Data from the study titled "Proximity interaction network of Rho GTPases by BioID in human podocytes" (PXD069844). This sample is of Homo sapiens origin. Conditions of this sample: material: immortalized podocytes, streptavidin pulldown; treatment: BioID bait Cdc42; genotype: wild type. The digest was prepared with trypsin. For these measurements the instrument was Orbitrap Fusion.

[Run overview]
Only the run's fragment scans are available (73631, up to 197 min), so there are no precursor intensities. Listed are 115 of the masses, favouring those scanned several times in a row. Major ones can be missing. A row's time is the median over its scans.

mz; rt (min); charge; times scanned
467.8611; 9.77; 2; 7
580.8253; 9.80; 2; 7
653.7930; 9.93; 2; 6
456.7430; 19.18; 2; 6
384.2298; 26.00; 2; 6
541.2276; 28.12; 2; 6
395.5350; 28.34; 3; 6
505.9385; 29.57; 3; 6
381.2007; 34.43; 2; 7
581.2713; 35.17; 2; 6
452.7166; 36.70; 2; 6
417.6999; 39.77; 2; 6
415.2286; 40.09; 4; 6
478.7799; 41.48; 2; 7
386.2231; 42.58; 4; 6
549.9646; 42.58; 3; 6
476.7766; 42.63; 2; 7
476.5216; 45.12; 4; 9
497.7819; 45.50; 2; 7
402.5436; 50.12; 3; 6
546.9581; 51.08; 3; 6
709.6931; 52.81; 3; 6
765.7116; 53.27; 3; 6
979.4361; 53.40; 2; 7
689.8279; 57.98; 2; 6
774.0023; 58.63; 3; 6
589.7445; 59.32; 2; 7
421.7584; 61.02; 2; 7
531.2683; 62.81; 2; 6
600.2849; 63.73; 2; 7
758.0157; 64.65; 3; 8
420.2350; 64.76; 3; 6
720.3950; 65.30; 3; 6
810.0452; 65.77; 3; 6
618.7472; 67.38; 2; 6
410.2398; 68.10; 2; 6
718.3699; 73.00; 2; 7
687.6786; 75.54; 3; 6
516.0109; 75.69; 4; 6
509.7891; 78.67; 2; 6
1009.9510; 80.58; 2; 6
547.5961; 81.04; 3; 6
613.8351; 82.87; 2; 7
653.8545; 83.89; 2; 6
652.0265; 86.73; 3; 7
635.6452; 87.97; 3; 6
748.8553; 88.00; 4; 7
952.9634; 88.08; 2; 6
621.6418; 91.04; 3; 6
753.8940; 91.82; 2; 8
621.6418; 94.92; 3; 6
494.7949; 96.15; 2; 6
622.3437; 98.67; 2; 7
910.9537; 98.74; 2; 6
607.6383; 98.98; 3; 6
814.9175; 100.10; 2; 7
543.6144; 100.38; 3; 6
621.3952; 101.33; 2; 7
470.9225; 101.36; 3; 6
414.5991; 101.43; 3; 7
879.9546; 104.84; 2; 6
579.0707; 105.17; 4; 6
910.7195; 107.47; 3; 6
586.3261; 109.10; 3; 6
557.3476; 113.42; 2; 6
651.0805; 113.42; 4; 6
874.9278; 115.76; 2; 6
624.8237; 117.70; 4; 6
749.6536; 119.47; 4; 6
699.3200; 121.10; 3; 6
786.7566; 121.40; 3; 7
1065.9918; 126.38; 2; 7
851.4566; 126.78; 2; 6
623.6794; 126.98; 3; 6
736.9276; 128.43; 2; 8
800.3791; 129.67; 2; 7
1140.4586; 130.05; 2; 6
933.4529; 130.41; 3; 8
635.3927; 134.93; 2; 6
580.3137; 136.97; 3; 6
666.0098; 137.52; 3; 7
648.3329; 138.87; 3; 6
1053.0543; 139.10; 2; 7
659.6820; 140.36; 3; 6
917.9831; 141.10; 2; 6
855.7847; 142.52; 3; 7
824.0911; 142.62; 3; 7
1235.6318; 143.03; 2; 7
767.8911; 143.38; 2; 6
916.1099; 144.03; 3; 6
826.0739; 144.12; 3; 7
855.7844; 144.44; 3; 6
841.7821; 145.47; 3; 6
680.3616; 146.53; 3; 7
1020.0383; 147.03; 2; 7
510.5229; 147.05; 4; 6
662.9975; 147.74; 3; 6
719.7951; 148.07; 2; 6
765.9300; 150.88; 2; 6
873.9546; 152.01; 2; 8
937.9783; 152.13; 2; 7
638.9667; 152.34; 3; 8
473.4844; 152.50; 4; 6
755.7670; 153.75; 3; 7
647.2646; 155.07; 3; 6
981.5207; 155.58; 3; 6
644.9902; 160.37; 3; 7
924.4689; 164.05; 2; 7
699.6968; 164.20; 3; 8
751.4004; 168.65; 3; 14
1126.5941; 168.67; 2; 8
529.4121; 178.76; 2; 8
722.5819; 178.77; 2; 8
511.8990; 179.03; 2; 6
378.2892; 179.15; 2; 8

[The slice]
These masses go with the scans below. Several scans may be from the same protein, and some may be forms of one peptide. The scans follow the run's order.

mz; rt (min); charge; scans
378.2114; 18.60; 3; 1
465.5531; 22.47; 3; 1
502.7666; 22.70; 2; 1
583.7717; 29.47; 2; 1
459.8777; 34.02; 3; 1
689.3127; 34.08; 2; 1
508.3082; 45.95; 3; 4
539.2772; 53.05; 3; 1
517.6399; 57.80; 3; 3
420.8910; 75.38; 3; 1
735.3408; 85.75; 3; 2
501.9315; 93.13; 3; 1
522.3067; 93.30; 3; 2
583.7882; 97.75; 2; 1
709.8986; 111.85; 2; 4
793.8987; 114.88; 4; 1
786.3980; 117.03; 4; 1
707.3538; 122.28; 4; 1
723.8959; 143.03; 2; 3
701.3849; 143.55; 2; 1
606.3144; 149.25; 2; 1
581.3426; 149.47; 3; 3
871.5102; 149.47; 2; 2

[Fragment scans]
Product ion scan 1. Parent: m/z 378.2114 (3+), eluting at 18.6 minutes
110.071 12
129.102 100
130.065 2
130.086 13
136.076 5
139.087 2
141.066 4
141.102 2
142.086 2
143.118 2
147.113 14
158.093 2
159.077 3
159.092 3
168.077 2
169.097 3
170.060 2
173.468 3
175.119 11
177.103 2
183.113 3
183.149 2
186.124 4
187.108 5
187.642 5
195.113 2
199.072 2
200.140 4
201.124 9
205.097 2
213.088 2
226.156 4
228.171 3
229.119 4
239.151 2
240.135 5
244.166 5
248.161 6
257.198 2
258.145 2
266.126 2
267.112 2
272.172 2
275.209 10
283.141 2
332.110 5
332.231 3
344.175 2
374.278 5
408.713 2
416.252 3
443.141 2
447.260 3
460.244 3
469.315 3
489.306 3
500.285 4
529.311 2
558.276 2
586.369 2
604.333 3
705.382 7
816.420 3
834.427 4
Matched peaks: y1 +K (147.11) | y2 +K (275.21) | y3 +V (374.28) | y3²⁺ (187.64) | y4 +D (489.31) | y5 +D (604.33) | y6 +T (705.38) | y7 +E (834.43) | b2 +AK (200.14) | y1-H2O (129.10) | y1-NH3 (130.09) | y2-H2O (257.20) | y7-H2O (816.42) | y7-H2O²⁺ (408.71) | b2-NH3 (183.11) | b3-H2O²⁺ (141.10) | int. TDD (332.11)
Assignment: AKVETDDVKK [confident]
Source protein: CD2-associated protein (CD2AP, Q9Y5K6)

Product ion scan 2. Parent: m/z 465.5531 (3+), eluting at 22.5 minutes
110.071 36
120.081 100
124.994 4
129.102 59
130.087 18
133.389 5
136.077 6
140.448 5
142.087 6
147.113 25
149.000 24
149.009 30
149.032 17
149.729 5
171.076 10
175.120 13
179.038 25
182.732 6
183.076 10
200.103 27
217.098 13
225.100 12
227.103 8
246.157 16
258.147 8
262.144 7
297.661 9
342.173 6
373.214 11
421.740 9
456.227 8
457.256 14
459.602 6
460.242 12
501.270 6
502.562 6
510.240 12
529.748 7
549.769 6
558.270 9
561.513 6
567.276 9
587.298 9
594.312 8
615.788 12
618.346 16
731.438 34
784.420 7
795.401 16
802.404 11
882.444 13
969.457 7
Matched peaks: y1 +K (147.11) | y3 +PE (373.21) | y4 +S (460.24) | y7 +PTH (795.40) | y8 +S (882.44) | y9²⁺ +H (510.24) | y11²⁺ +GG (567.28) | y1-H2O (129.10) | y1-NH3 (130.09) | y2-H2O (258.15) | y10-H2O²⁺ (529.75) | y11-H2O²⁺ (558.27) | y12-NH3²⁺ (615.79) | Imm-H (110.07) | Imm-F (120.08)
Assignment: FNGGHSPTHSPEK [confident]
Source protein: CD2-associated protein (CD2AP, Q9Y5K6)

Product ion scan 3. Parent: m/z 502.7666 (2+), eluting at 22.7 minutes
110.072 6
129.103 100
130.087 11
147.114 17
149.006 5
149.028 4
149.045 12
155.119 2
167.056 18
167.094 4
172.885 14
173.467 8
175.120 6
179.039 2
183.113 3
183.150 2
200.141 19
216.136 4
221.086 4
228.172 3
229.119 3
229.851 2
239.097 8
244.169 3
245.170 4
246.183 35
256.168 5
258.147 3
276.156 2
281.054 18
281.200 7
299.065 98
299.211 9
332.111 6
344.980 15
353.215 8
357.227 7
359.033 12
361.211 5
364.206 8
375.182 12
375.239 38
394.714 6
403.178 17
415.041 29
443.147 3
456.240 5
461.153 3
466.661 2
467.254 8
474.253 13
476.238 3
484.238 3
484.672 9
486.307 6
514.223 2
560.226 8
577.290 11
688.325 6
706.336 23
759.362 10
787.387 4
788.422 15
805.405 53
Relative to scan 1, this peptide measures about 128.09 Da lighter. Shared peaks include scan 1's b2 and y1. Moved by the same mass: scan 1's y3 to 246.18 (y2 here), y4 to 361.21 (y3 here), y5 to 476.24 (y4 here), y6 to 577.29 (y5 here), y7 to 706.34 (y6 here).
Matched peaks: y1 +K (147.11) | y2 +V (246.18) | y3 +D (361.21) | y4 +D (476.24) | y5 +T (577.29) | y6 +E (706.34) | y7 +V (805.41) | y8²⁺ +K (467.25) | b2 +AK (200.14) | b3 +V (299.21) | b7 (759.36) | y1-H2O (129.10) | y1-NH3 (130.09) | y2-H2O (228.17) | y6-H2O (688.33) | y7-H2O (787.39) | b2-NH3 (183.11) | b3-H2O (281.20) | int. TDD (332.11) | int. ETDD (461.15)
Assignment: AKVETDDVK [confident]
Source protein: CD2-associated protein (CD2AP, Q9Y5K6)

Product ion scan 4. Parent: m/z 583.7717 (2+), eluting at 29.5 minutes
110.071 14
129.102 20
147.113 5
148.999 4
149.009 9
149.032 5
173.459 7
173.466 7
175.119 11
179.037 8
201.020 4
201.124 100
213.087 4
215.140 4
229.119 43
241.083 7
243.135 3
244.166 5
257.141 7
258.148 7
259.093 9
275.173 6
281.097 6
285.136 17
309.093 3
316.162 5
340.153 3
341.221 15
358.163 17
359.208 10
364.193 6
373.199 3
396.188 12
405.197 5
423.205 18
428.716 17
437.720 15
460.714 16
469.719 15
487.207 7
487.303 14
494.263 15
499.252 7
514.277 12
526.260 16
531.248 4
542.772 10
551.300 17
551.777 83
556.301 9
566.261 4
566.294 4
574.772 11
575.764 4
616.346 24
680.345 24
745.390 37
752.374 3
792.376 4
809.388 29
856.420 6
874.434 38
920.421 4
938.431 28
Matched peaks: y1 +R (175.12) | y3 +TM(ox) (423.21) | y4 +K (551.30) | y5 +E (680.35) | y6 +E (809.39) | y6²⁺ (405.20) | y7 +E (938.43) | y7²⁺ (469.72) | y8²⁺ +L (526.26) | b2 +DL (229.12) | b3 +E (358.16) | b4 +E (487.21) | y3-CH4SO (359.21) | y4-CH4SO (487.30) | y5-CH4SO (616.35) | y6-CH4SO (745.39) | y6-CH4SO²⁺ (373.20) | y6-H2O²⁺ (396.19) | y7-CH4SO (874.43) | y7-H2O (920.42) | y7-CH4SO²⁺ (437.72) | y7-H2O²⁺ (460.71) | y8-CH4SO²⁺ (494.26) | b3-H2O (340.15) | a2 (201.12) | parent-CH4SO²⁺ (551.78) | parent-H2O²⁺ (574.77) | int. LE-CO (215.14) | int. EE-H2O (241.08) | int. LE (243.14) | int. EK (258.15) | int. EE (259.09)
Assignment: DLEEEKTM(ox)R [confident]
Source protein: CD2-associated protein (CD2AP, Q9Y5K6)

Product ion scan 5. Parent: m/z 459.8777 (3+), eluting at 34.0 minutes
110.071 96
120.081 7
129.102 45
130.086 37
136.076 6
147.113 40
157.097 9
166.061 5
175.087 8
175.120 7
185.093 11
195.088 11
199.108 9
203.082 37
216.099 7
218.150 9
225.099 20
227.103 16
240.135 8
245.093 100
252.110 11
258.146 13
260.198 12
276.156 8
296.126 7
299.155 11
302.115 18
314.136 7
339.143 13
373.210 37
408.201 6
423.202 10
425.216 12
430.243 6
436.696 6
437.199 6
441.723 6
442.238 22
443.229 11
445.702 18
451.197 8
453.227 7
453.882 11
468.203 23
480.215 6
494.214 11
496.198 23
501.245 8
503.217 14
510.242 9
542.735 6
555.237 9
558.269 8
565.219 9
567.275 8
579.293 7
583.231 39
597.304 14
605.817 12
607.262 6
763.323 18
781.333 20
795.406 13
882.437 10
Against scan 2, the neutral mass is about 17.03 Da lighter. Recurring here: scan 2's y1, y3, y7, y8 and y11²⁺.
Matched peaks: y1 +K (147.11) | y2 +E (276.16) | y3 +P (373.21) | y5 +HS (597.30) | y5²⁺ (299.16) | y7 +PT (795.41) | y8 +S (882.44) | y8²⁺ (441.72) | y11²⁺ +GGH (567.28) | b2 +FN(-nh3) (245.09) | b3 +G (302.12) | b5 +GH (496.20) | b6 +S (583.23) | b8 +PT (781.33) | b10²⁺ +HS (503.22) | y1-H2O (129.10) | y1-NH3 (130.09) | y2-H2O (258.15) | y4-H2O (442.24) | y5-H2O (579.29) | y9-H2O²⁺ (501.25) | y11-H2O²⁺ (558.27) | b6-H2O (565.22) | b8-H2O (763.32) | b10-H2O²⁺ (494.21) | b11-H2O²⁺ (542.74) | b12-H2O²⁺ (607.26) | a5 (468.20) | a6 (555.24) | parent-H2O³⁺ (453.88) | int. SP-CO (157.10) | int. SP (185.09) | int. GH (195.09) | int. PT (199.11) | int. HS (225.10) | int. PE (227.10) | int. GGH (252.11) | int. SPE-H2O (296.13) | int. SPE (314.14) | int. GGHS (339.14) | int. HSPT (423.20) | int. HSPE (451.20) | Imm-H (110.07) | Imm-F (120.08)
Assignment: FN(-nh3)GGHSPTHSPEK [leaning]
Source protein: CD2-associated protein (CD2AP, Q9Y5K6), if the peptide is right

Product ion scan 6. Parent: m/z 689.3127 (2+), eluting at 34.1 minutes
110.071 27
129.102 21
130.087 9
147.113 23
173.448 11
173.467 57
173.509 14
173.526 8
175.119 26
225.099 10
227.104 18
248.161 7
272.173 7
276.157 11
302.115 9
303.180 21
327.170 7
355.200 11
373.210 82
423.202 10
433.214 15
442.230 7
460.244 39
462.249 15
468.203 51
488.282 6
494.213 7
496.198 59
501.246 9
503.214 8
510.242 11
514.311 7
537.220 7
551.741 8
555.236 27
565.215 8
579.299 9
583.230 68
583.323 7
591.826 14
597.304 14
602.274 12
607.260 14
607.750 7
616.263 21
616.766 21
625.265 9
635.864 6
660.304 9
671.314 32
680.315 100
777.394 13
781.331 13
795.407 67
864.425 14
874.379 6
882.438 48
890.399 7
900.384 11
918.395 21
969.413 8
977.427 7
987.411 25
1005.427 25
Relative to scan 2, this peptide measures about 17.03 Da lighter. Shared peaks include that scan's y1, y3, y4, y7 and y8.
Matched peaks: y1 +K (147.11) | y2 +E (276.16) | y3 +P (373.21) | y4 +S (460.24) | y5 +H (597.30) | y7 +PT (795.41) | y8 +S (882.44) | b3 +FN(-nh3)G (302.12) | b5 +GH (496.20) | b6 +S (583.23) | b8 +PT (781.33) | b9 +H (918.40) | b10 +S (1005.43) | b10²⁺ (503.21) | b11²⁺ +P (551.74) | b12²⁺ +E (616.26) | y1-H2O (129.10) | y1-NH3 (130.09) | y3-H2O (355.20) | y4-H2O (442.23) | y5-H2O (579.30) | y7-H2O (777.39) | y8-H2O (864.43) | y8-NH3²⁺ (433.21) | y9-H2O²⁺ (501.25) | b6-H2O (565.22) | b9-H2O (900.38) | b10-H2O (987.41) | b10-H2O²⁺ (494.21) | b12-H2O²⁺ (607.26) | b12-NH3²⁺ (607.75) | a5 (468.20) | a6 (555.24) | a9 (890.40) | a10 (977.43) | parent-H2O²⁺ (680.32) | int. HS (225.10) | int. PE (227.10) | int. HSPT (423.20) | Imm-H (110.07) | b12²⁺ isotope (616.77)
Assignment: FN(-nh3)GGHSPTHSPEK [leaning]
Source protein: CD2-associated protein (CD2AP, Q9Y5K6), if the peptide is right

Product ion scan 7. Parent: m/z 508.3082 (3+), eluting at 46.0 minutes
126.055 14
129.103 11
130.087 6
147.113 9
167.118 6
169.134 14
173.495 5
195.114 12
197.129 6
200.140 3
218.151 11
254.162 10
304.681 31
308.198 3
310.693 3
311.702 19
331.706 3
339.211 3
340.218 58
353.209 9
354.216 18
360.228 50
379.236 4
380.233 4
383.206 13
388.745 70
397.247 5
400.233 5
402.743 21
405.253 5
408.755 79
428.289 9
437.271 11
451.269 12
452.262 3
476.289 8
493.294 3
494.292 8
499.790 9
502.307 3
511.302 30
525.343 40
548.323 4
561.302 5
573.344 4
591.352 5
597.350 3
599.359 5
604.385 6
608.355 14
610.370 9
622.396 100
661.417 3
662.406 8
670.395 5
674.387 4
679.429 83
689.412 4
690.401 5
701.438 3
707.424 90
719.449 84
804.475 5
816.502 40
Matched peaks: y1 +K (147.11) | y2 +A (218.15) | y4 +PI (428.29) | y5 +P (525.34) | y6 +P (622.40) | y6²⁺ (311.70) | y7 +P (719.45) | y7²⁺ (360.23) | y8 +P (816.50) | y8²⁺ (408.76) | b2 +RP (254.16) | b3 +E (383.21) | b4 +K (511.30) | b5 +P (608.36) | b5²⁺ (304.68) | b6 +V (707.42) | b6²⁺ (354.22) | b7 +P (804.48) | b7²⁺ (402.74) | b8²⁺ +P (451.27) | b9²⁺ +P (499.79) | b10²⁺ +P (548.32) | y1-H2O (129.10) | y1-NH3 (130.09) | y2-H2O (200.14) | b4-H2O (493.29) | b6-H2O (689.41) | b6-NH3 (690.40) | a6 (679.43) | parent-H2O³⁺ (502.31) | int. PP-CO (167.12) | int. PV-CO (169.13) | int. PP (195.11) | int. PV (197.13) | int. PPI (308.20) | int. PPIA (379.24) | int. PPPI (405.25) | int. PPPIA (476.29) | int. PPPPIA (573.34) | int. PPPPPI (599.36)
Assignment: RPEKPVPPPPPIAK [confident]
Source protein: CD2-associated protein (CD2AP, Q9Y5K6)

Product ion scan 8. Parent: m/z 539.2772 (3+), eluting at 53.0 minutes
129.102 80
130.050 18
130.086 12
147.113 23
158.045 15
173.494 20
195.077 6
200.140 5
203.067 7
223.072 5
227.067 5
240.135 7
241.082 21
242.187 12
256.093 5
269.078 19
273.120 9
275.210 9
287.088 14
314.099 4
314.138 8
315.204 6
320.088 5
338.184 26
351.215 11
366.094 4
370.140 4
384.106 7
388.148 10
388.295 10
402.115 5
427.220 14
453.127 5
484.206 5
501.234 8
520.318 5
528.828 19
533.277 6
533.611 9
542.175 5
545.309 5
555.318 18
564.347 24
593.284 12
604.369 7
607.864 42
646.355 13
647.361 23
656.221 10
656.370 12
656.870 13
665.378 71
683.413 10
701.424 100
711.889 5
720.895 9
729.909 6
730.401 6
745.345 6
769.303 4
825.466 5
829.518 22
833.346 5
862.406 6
Matched peaks: y1 +K (147.11) | y2 +K (275.21) | y3 +L (388.30) | y5 +SE (604.37) | y6 +P (701.42) | y6²⁺ (351.22) | y7 +K (829.52) | y9²⁺ +NL (528.83) | y10²⁺ +A (564.35) | y11²⁺ +S (607.86) | y12²⁺ +D (665.38) | b1 +(fo)-E (158.05) | b2 +E (287.09) | b3 +D (402.12) | y1-H2O (129.10) | y1-NH3 (130.09) | y6-H2O (683.41) | y9-NH3²⁺ (520.32) | y12-H2O²⁺ (656.37) | y12-NH3²⁺ (656.87) | y13-H2O²⁺ (720.90) | b2-H2O (269.08) | b3-H2O (384.11) | b5-H2O (542.18) | b6-H2O (656.22) | b7-H2O (769.30) | a1 (130.05) | parent-H2O³⁺ (533.28) | parent-NH3³⁺ (533.61) | int. DS (203.07) | int. LK (242.19) | int. SAN (273.12) | int. PSE (314.14) | int. DSAN (388.15) | int. PSEL (427.22) | int. PSELK (555.32)
Assignment: (fo)-EEDSANLKPSELKK [leaning]
Source protein: CD2-associated protein (CD2AP, Q9Y5K6), if the peptide is right

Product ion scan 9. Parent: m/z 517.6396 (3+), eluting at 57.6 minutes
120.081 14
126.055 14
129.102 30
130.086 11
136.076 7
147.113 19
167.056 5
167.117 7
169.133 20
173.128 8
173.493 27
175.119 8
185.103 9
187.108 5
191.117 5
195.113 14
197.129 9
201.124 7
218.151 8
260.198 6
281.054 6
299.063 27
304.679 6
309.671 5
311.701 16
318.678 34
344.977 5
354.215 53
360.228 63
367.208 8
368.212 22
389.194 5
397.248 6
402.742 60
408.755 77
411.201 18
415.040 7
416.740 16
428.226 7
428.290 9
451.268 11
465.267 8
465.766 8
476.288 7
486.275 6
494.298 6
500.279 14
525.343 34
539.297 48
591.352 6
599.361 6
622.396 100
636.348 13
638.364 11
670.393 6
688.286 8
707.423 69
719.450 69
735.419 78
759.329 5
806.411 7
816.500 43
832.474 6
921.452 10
Compared with scan 7, this peptide measures about 27.99 Da heavier. The peaks in common include scan 7's y4, y5, y6, y6²⁺, y7, y7²⁺, y8 and y8²⁺. Moved by the same mass, divided by the ion's charge: scan 7's b3 to 411.20, b4 to 539.30, b5 to 636.35, b5²⁺ to 318.68, b6 to 735.42.
Matched peaks: y1 +K (147.11) | y2 +A (218.15) | y4 +PI (428.29) | y5 +P (525.34) | y6 +P (622.40) | y6²⁺ (311.70) | y7 +P (719.45) | y7²⁺ (360.23) | y8 +P (816.50) | y8²⁺ (408.76) | b1 +(fo)-R (185.10) | b3 +PE (411.20) | b4 +K (539.30) | b5 +P (636.35) | b5²⁺ (318.68) | b6 +V (735.42) | b6²⁺ (368.21) | b7 +P (832.47) | b7²⁺ (416.74) | b8²⁺ +P (465.27) | y1-H2O (129.10) | y1-NH3 (130.09) | y2-NH3 (201.12) | b5-H2O²⁺ (309.67) | a6 (707.42) | int. PP-CO (167.12) | int. PV-CO (169.13) | int. PP (195.11) | int. PV (197.13) | int. PPPIA (476.29) | int. PPPPP (486.28) | int. PPPPPI (599.36) | b8²⁺ isotope (465.77)
Assignment: (fo)-RPEKPVPPPPPIAK [fairly confident]
Source protein: CD2-associated protein (CD2AP, Q9Y5K6)

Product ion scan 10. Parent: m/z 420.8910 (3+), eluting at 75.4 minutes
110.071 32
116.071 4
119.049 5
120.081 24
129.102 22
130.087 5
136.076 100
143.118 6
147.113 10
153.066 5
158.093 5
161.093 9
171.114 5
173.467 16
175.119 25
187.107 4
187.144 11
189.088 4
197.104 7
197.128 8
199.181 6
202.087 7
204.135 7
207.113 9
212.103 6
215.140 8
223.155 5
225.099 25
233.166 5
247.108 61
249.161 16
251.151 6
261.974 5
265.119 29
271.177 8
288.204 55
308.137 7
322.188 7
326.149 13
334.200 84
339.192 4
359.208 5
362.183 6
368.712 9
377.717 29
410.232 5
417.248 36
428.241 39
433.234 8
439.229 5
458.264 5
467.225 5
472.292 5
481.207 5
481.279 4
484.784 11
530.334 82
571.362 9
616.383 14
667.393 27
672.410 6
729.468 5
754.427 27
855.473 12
Matched peaks: y1 +R (175.12) | y2 +I (288.20) | y3 +E (417.25) | y4 +L (530.33) | y5 +H (667.39) | y5²⁺ (334.20) | y6 +S (754.43) | y6²⁺ (377.72) | y7 +T (855.47) | y7²⁺ (428.24) | y8²⁺ +L (484.78) | y1-NH3 (158.09) | y2-NH3 (271.18) | y6-H2O²⁺ (368.71) | a2 (265.12) | int. TS-CO (161.09) | int. LT-CO (187.14) | int. TS (189.09) | int. SH-CO (197.10) | int. LT-H2O (197.13) | int. LT (215.14) | int. HL-CO (223.16) | int. SH (225.10) | int. HL (251.15) | int. TSH-H2O (308.14) | int. TSH (326.15) | int. LTSH (439.23) | int. SHLE (467.23) | Imm-H (110.07) | Imm-Y (136.08)
Assignment: EYLTSHLEIR [confident]
Source protein: Nck-associated protein 1 (NCKAP1, Q9Y2A7)

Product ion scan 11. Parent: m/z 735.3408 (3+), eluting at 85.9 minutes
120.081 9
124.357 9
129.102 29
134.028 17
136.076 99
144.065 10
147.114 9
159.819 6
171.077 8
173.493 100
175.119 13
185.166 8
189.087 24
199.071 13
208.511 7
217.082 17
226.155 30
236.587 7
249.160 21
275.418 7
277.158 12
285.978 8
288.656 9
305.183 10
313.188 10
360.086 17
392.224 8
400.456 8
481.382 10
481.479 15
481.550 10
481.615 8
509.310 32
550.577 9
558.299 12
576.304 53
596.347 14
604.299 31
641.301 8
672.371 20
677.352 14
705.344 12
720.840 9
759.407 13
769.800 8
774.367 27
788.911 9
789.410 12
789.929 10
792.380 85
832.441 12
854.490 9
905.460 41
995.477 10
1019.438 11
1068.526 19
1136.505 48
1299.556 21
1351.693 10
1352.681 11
Matched peaks: y1 +K (147.11) | y3 +AS (305.18) | y4 +S (392.22) | y6 +PS (576.30) | y6²⁺ (288.66) | y7 +T (677.35) | y8 +S(fo) (792.38) | y9 +L (905.46) | y10 +Y (1068.53) | y13 +PSV (1351.69) | y15²⁺ +PK (788.91) | y16²⁺ +S (832.44) | b2 +DT (217.08) | b10 (1136.51) | b11 +Y (1299.56) | y1-H2O (129.10) | y6-H2O (558.30) | y8-H2O (774.37) | b2-H2O (199.07) | b3-H2O (360.09) | b9-H2O (1019.44) | a2 (189.09) | int. PK (226.16) | int. YL-CO (249.16) | int. YL (277.16) | int. SPK (313.19) | int. PKPSV (509.31) | int. PKPSVY (672.37) | Imm-Y (136.08) | y15²⁺ isotope (789.41)
Assignment: DTC(cm)YSPKPSVYLS(fo)TPSSASK [leaning]; else DTC(cm)YSPKPSVYLST(fo)PSSASK [doubtful]
The site of the modification is ambiguous.
Source protein: CD2-associated protein (CD2AP, Q9Y5K6)

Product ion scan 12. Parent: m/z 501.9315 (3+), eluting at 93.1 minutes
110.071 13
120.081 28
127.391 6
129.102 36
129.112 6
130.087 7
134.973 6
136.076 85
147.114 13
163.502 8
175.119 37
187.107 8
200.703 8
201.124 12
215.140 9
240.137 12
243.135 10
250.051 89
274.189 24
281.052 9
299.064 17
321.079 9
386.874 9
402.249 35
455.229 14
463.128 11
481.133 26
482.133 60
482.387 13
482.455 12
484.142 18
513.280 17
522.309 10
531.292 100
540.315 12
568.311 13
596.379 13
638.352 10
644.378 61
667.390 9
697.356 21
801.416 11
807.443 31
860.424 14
Matched peaks: y1 +R (175.12) | y2 +V (274.19) | y3 +Q (402.25) | y4 +E (531.29) | y5 +L (644.38) | y6 +Y (807.44) | b2 +(pyro)-QK (240.14) | b4 +QS (455.23) | b5 +L (568.31) | b6 +E (697.36) | b7 +Y (860.42) | y4-H2O (513.28) | a5 (540.32) | int. SL (201.12) | int. LE-CO (215.14) | int. LE (243.14) | Imm-Y (136.08)
Assignment: (pyro)-QKQSLEYLEQVR [confident]
Source protein: GTP-binding protein 4 (GTPBP4, Q9BZE4)

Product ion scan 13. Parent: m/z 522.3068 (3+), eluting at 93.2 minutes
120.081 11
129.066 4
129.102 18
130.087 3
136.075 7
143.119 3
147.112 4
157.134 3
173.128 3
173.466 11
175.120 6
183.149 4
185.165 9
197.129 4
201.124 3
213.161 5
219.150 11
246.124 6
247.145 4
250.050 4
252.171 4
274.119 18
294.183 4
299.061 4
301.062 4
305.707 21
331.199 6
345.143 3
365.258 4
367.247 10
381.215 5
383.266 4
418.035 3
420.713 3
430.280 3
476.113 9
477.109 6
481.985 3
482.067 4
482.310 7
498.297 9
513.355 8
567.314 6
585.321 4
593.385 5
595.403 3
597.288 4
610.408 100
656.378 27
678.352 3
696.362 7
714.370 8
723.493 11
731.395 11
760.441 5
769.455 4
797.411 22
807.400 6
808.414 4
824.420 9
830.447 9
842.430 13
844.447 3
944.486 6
Matched peaks: y1 +K (147.11) | y4 +LRP (513.36) | y5 +P (610.41) | y5²⁺ (305.71) | y6 +L (723.49) | b3 +(fo)-LKL (383.27) | b4 +D (498.30) | b5 +S (585.32) | b6 +E (714.37) | b7 +Q (842.43) | y1-H2O (129.10) | y1-NH3 (130.09) | y5-NH3 (593.39) | b2-H2O (252.17) | b3-H2O (365.26) | b5-H2O (567.31) | b6-H2O (696.36) | b7-H2O (824.42) | int. SEQ (345.14) | int. PLR (367.25)
Assignment: (fo)-LKLDSEQLPLRPK [fairly confident]
Source protein: CD2-associated protein (CD2AP, Q9Y5K6)

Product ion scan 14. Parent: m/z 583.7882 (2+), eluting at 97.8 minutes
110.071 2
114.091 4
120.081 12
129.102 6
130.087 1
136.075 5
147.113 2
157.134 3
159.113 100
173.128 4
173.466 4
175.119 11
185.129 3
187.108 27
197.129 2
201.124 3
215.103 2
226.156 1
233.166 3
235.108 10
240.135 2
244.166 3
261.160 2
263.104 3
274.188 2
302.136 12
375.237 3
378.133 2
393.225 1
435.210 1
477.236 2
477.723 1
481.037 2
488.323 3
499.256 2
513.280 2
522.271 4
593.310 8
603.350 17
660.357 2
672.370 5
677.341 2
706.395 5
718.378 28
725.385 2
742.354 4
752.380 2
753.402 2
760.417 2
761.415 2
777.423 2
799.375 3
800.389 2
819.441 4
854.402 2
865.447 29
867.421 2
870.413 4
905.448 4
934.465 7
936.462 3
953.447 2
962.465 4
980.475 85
Matched peaks: y1 +R (175.12) | y2 +V (274.19) | y3 +T (375.24) | y4 +L (488.32) | y5 +S(fo) (603.35) | y6 +D (718.38) | y7 +F (865.45) | y8 +D (980.48) | b2 +SV (187.11) | b3 +D (302.14) | y8-H2O (962.47) | a2 (159.11) | int. TV-CO (173.13) | int. TV (201.12) | int. VD (215.10) | int. DF-CO (235.11) | int. DF (263.10) | int. DFD (378.13) | Imm-F (120.08)
Assignment: SVDFDS(fo)LTVR [fairly confident]
Source protein: CD2-associated protein (CD2AP, Q9Y5K6)

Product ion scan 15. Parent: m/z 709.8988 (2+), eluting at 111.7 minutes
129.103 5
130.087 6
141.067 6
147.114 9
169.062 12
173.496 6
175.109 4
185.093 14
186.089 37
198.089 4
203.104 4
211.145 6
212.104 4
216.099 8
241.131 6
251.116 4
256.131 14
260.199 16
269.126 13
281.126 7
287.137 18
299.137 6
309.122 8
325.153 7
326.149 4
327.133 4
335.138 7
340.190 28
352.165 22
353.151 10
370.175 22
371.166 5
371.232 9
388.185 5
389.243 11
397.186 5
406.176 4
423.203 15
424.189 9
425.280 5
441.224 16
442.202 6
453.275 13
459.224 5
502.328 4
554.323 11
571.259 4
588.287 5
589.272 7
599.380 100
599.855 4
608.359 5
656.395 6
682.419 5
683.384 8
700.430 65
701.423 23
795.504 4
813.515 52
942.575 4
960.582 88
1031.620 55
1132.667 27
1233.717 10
Matched peaks: y1 +K (147.11) | y2 +I (260.20) | y3 +E (389.24) | y4 +L (502.33) | y5 +P (599.38) | y6 +T (700.43) | y7 +L (813.52) | y8 +F (960.58) | y9 +A (1031.62) | y10 +T (1132.67) | y11 +T (1233.72) | b2 +AN (186.09) | b3 +T (287.14) | b4 +T (388.19) | b5 +A (459.22) | y1-H2O (129.10) | y1-NH3 (130.09) | y3-H2O (371.23) | y6-H2O (682.42) | y7-H2O (795.50) | y8-H2O (942.58) | y11-H2O²⁺ (608.36) | b2-NH3 (169.06) | b3-H2O (269.13) | b4-H2O (370.18) | b6-H2O (588.29) | int. TT-CO (175.11) | int. TT-H2O (185.09) | int. NT-H2O (198.09) | int. TT (203.10) | int. PL (211.15) | int. NT (216.10) | int. PLE (340.19) | int. LTPL (425.28) | int. PLEI (453.28)
Assignment: ANTTAFLTPLEIK [confident]
Source protein: CD2-associated protein (CD2AP, Q9Y5K6)

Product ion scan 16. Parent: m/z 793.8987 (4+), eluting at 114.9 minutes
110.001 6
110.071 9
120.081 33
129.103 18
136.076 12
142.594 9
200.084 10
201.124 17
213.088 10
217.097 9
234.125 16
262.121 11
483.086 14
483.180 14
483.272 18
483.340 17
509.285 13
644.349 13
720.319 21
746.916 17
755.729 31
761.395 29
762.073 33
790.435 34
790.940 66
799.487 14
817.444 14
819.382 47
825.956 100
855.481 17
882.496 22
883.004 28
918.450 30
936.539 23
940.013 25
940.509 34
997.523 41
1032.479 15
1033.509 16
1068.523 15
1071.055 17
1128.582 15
Matched peaks: y7 (799.49) | y8 +H (936.54) | y13²⁺ (746.92) | y14²⁺ +S (790.44) | y15²⁺ +A (825.96) | y16²⁺ +I (882.50) | y17²⁺ +D (940.01) | y18²⁺ +D (997.52) | y19²⁺ +F (1071.06) | b6 (720.32) | b7 +V (819.38) | b8 +V (918.45) | b9 +N (1032.48) | y1-H2O (129.10) | y15-NH3²⁺ (817.44) | int. NF-CO (234.13) | int. NF (262.12) | Imm-H (110.07) | Imm-F (120.08) | y16²⁺ isotope (883.00) | y17²⁺ isotope (940.51)
Assignment: TSK(cm)ETDVVNFDDIASSENLLHLTANRPK [doubtful]
Source protein: CD2-associated protein (CD2AP, Q9Y5K6), if the peptide is right

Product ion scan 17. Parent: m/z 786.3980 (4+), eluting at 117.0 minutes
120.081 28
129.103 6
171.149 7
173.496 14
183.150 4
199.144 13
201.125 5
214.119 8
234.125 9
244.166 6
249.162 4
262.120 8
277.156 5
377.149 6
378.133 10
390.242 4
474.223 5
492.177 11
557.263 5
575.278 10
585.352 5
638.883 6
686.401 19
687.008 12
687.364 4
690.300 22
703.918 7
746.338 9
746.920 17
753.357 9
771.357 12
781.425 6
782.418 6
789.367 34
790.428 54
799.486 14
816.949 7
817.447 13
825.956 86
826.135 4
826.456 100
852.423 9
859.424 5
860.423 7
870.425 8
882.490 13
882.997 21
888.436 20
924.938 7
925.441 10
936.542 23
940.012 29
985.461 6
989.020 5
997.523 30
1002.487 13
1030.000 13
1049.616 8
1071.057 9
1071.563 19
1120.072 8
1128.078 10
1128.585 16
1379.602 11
Matched peaks: y2 +PK (244.17) | y5 +ANR (585.35) | y6 +T (686.40) | y7 +L (799.49) | y8 +H (936.54) | y9 +L (1049.62) | y11²⁺ +NL (638.88) | y13²⁺ +SE (746.92) | y14²⁺ +S (790.43) | y15²⁺ +A (825.96) | y16²⁺ +I (882.49) | y17²⁺ +D (940.01) | y18²⁺ +D (997.52) | y19²⁺ +F (1071.06) | y20²⁺ +N (1128.08) | b4 (474.22) | b5 +T (575.28) | b6 +D (690.30) | b7 +V (789.37) | b8 +V (888.44) | b9 +N (1002.49) | b12 +FDD (1379.60) | y1-H2O (129.10) | y14-H2O²⁺ (781.43) | y15-H2O²⁺ (816.95) | y15-NH3²⁺ (817.45) | y18-NH3²⁺ (989.02) | b5-H2O (557.26) | b7-H2O (771.36) | b8-H2O (870.43) | b9-NH3 (985.46) | int. VV-CO (171.15) | int. VV (199.14) | int. VN (214.12) | int. NF-CO (234.13) | int. NF (262.12) | int. NFD (377.15) | int. FDD (378.13) | int. NFDD (492.18) | Imm-F (120.08) | y15²⁺ isotope (826.46) | y16²⁺ isotope (883.00) | y19²⁺ isotope (1071.56) | y20²⁺ isotope (1128.59)
Assignment: (fo)-TSKETDVVNFDDIASSENLLHLTANRPK [leaning]; else TS(fo)KETDVVNFDDIASSENLLHLTANRPK [doubtful]
The site of the modification is ambiguous.
Source protein: CD2-associated protein (CD2AP, Q9Y5K6)

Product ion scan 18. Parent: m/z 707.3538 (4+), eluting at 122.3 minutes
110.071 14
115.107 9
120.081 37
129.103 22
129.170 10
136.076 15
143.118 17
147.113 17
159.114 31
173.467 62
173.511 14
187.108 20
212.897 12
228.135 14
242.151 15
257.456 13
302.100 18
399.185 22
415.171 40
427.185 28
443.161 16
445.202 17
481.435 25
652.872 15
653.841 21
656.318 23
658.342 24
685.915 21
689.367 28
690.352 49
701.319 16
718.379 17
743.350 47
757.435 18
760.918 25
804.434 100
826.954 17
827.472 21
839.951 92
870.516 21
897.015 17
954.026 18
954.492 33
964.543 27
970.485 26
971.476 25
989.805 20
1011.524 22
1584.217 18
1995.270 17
Matched peaks: y1 +K (147.11) | y7 (827.47) | y8 +H (964.54) | y11²⁺ +NLL (652.87) | y13²⁺ +SE (760.92) | y14²⁺ +S (804.43) | y15²⁺ +A (839.95) | y17²⁺ +DI (954.03) | y18²⁺ +D (1011.52) | b4 (445.20) | y1-H2O (129.10) | b4-H2O (427.19) | Imm-H (110.07) | Imm-F (120.08)
Assignment: ETDVVNFDDIASSENLLHLT(fo)ANRPK [doubtful]
Source protein: CD2-associated protein (CD2AP, Q9Y5K6), if the peptide is right

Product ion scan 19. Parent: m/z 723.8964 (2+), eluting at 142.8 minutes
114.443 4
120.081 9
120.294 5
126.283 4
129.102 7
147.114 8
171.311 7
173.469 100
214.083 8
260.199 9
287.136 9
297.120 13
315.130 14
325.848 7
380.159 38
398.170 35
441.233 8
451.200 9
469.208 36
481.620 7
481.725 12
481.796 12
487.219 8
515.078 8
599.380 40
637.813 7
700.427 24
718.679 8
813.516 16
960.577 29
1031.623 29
Relative to scan 15, the neutral mass is about 28.00 Da heavier. Recurring here: that scan's y1, y2, y5, y6, y7, y8 and y9. Shifted by that mass: that scan's b2 to 214.08, b3 to 315.13, b5 to 487.22.
Matched peaks: y1 +K (147.11) | y2 +I (260.20) | y5 +PLE (599.38) | y6 +T (700.43) | y7 +L (813.52) | y8 +F (960.58) | y9 +A (1031.62) | b2 +(fo)-AN (214.08) | b3 +T (315.13) | b5 +TA (487.22) | y1-H2O (129.10) | b3-H2O (297.12) | b4-H2O (398.17) | b5-H2O (469.21) | a3 (287.14) | Imm-F (120.08)
Assignment: (fo)-ANTTAFLTPLEIK [fairly confident]
Source protein: CD2-associated protein (CD2AP, Q9Y5K6)

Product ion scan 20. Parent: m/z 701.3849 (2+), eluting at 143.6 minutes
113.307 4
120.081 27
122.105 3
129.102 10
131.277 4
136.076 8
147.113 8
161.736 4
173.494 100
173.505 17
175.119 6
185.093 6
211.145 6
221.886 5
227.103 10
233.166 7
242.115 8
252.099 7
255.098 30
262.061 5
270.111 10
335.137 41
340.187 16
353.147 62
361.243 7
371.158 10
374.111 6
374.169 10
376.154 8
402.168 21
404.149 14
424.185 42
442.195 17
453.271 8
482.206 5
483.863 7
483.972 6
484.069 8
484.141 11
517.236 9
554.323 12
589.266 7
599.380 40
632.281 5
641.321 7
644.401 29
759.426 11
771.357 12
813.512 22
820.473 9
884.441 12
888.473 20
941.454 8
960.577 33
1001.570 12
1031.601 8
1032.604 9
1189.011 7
Relative to scan 15, the neutral mass is about 17.03 Da lighter. Shared peaks include that scan's y1, y5, y7, y8 and y9. Moved by the same mass: scan 15's b3 to 270.11, b4 to 371.16, b5 to 442.20.
Matched peaks: y1 +K (147.11) | y5 (599.38) | y7 +LT (813.51) | y8 +F (960.58) | y9 +A (1031.60) | b3 +AN(-nh3)T (270.11) | b4 +T (371.16) | b5 +A (442.20) | b6 +F (589.27) | y1-H2O (129.10) | b3-H2O (252.10) | b4-H2O (353.15) | b5-H2O (424.19) | a3 (242.12) | int. PLE (340.19) | int. PLEI (453.27) | Imm-F (120.08) | y9 isotope (1032.60)
Assignment: AN(-nh3)TTAFLTPLEIK [leaning]
Source protein: CD2-associated protein (CD2AP, Q9Y5K6), if the peptide is right

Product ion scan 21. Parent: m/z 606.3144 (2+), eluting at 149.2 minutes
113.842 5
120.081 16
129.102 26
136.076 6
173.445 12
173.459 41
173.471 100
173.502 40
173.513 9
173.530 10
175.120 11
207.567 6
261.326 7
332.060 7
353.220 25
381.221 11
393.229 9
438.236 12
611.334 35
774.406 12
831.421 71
Matched peaks: y1 +R (175.12) | y3 +FA (393.23) | y5 +FA (611.33) | y6 +Y (774.41) | y7 +G (831.42) | b4 (381.22) | b5 +G (438.24) | a4 (353.22) | Imm-F (120.08) | Imm-Y (136.08)
Assignment: (pyro)-QLGVGYFAFAR [confident]
Source protein: Coiled-coil domain-containing protein 174 (CCDC174, Q6PII3)

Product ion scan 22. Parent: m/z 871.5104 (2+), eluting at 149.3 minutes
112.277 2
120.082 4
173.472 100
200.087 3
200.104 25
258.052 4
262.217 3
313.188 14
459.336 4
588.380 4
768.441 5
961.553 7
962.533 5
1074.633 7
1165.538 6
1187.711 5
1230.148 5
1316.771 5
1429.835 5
Matched peaks: y4 (459.34) | y5 +E (588.38) | y8 +C(cm)IV (961.55) | y9 +L (1074.63) | y10 +L (1187.71) | y11 +E (1316.77) | y12 +I (1429.84) | b2 +AQ (200.10) | b3 +I (313.19)
Assignment: AQIIELLC(cm)IVEALKK [confident]
Source protein: CD2-associated protein (CD2AP, Q9Y5K6)

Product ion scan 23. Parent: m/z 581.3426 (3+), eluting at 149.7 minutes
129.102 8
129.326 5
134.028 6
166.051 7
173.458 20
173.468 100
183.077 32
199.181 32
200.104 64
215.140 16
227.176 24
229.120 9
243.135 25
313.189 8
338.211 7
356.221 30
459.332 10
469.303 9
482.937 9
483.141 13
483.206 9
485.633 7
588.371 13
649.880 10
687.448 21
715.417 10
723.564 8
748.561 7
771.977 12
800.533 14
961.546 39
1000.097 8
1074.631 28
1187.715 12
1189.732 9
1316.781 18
The same neutral mass as scan 22, at another charge and at about the same time. The peaks in common include scan 22's b2, b3, y4, y5, y8, y9, y10 and y11.
Matched peaks: y4 (459.33) | y5 +E (588.37) | y6 +V (687.45) | y7 +I (800.53) | y8 +C(cm) (961.55) | y9 +L (1074.63) | y10 +L (1187.72) | y11 +E (1316.78) | y12²⁺ +I (715.42) | y13²⁺ +I (771.98) | b2 +AQ (200.10) | b3 +I (313.19) | y1-H2O (129.10) | y11-H2O²⁺ (649.88) | b2-NH3 (183.08) | int. II-CO (199.18) | int. IE-CO (215.14) | int. II (227.18) | int. VE (229.12) | int. IE (243.14) | int. IIE-H2O (338.21) | int. IIE (356.22) | int. IIEL (469.30)
Assignment: AQIIELLC(cm)IVEALKK [confident]
Source protein: CD2-associated protein (CD2AP, Q9Y5K6)

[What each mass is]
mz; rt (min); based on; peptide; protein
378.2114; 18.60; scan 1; AKVETDDVKK; CD2AP
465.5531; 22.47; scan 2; FNGGHSPTHSPEK; CD2AP
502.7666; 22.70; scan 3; AKVETDDVK; CD2AP
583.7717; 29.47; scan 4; DLEEEKTM(ox)R; CD2AP
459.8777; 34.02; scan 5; FN(-nh3)GGHSPTHSPEK (uncertain); CD2AP, if the peptide is right
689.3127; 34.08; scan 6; FN(-nh3)GGHSPTHSPEK (uncertain); CD2AP, if the peptide is right
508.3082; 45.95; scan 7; RPEKPVPPPPPIAK; CD2AP
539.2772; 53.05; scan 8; (fo)-EEDSANLKPSELKK (uncertain); CD2AP, if the peptide is right
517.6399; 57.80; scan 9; (fo)-RPEKPVPPPPPIAK; CD2AP
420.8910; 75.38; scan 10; EYLTSHLEIR; NCKAP1
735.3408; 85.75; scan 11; DTC(cm)YSPKPSVYLS(fo)TPSSASK (site uncertain); CD2AP
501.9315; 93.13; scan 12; (pyro)-QKQSLEYLEQVR; GTPBP4
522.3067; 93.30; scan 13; (fo)-LKLDSEQLPLRPK; CD2AP
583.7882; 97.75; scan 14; SVDFDS(fo)LTVR; CD2AP
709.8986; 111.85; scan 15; ANTTAFLTPLEIK; CD2AP
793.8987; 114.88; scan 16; TSK(cm)ETDVVNFDDIASSENLLHLTANRPK (only a guess); CD2AP, if the peptide is right
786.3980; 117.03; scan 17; (fo)-TSKETDVVNFDDIASSENLLHLTANRPK (site uncertain); CD2AP
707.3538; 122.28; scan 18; ETDVVNFDDIASSENLLHLT(fo)ANRPK (only a guess); CD2AP, if the peptide is right
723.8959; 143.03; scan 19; (fo)-ANTTAFLTPLEIK; CD2AP
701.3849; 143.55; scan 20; AN(-nh3)TTAFLTPLEIK (uncertain); CD2AP, if the peptide is right
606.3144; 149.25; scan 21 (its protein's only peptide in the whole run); (pyro)-QLGVGYFAFAR; CCDC174 (rests on one peptide)
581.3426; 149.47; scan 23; AQIIELLC(cm)IVEALKK; CD2AP
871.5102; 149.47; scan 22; AQIIELLC(cm)IVEALKK; CD2AP

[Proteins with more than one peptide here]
- Scans 1, 2, 3, 4, 7, 9, 11, 13, 14, 15, 17, 19, 22 and 23: 11 peptides of CD2-associated protein (CD2AP, Q9Y5K6). These scans cover residues 412-425, 445-495, 505-517, 538-580, 588-602 and 614-622 of its 639 residues. Scans 5, 6, 8, 16, 18 and 20 may belong here too.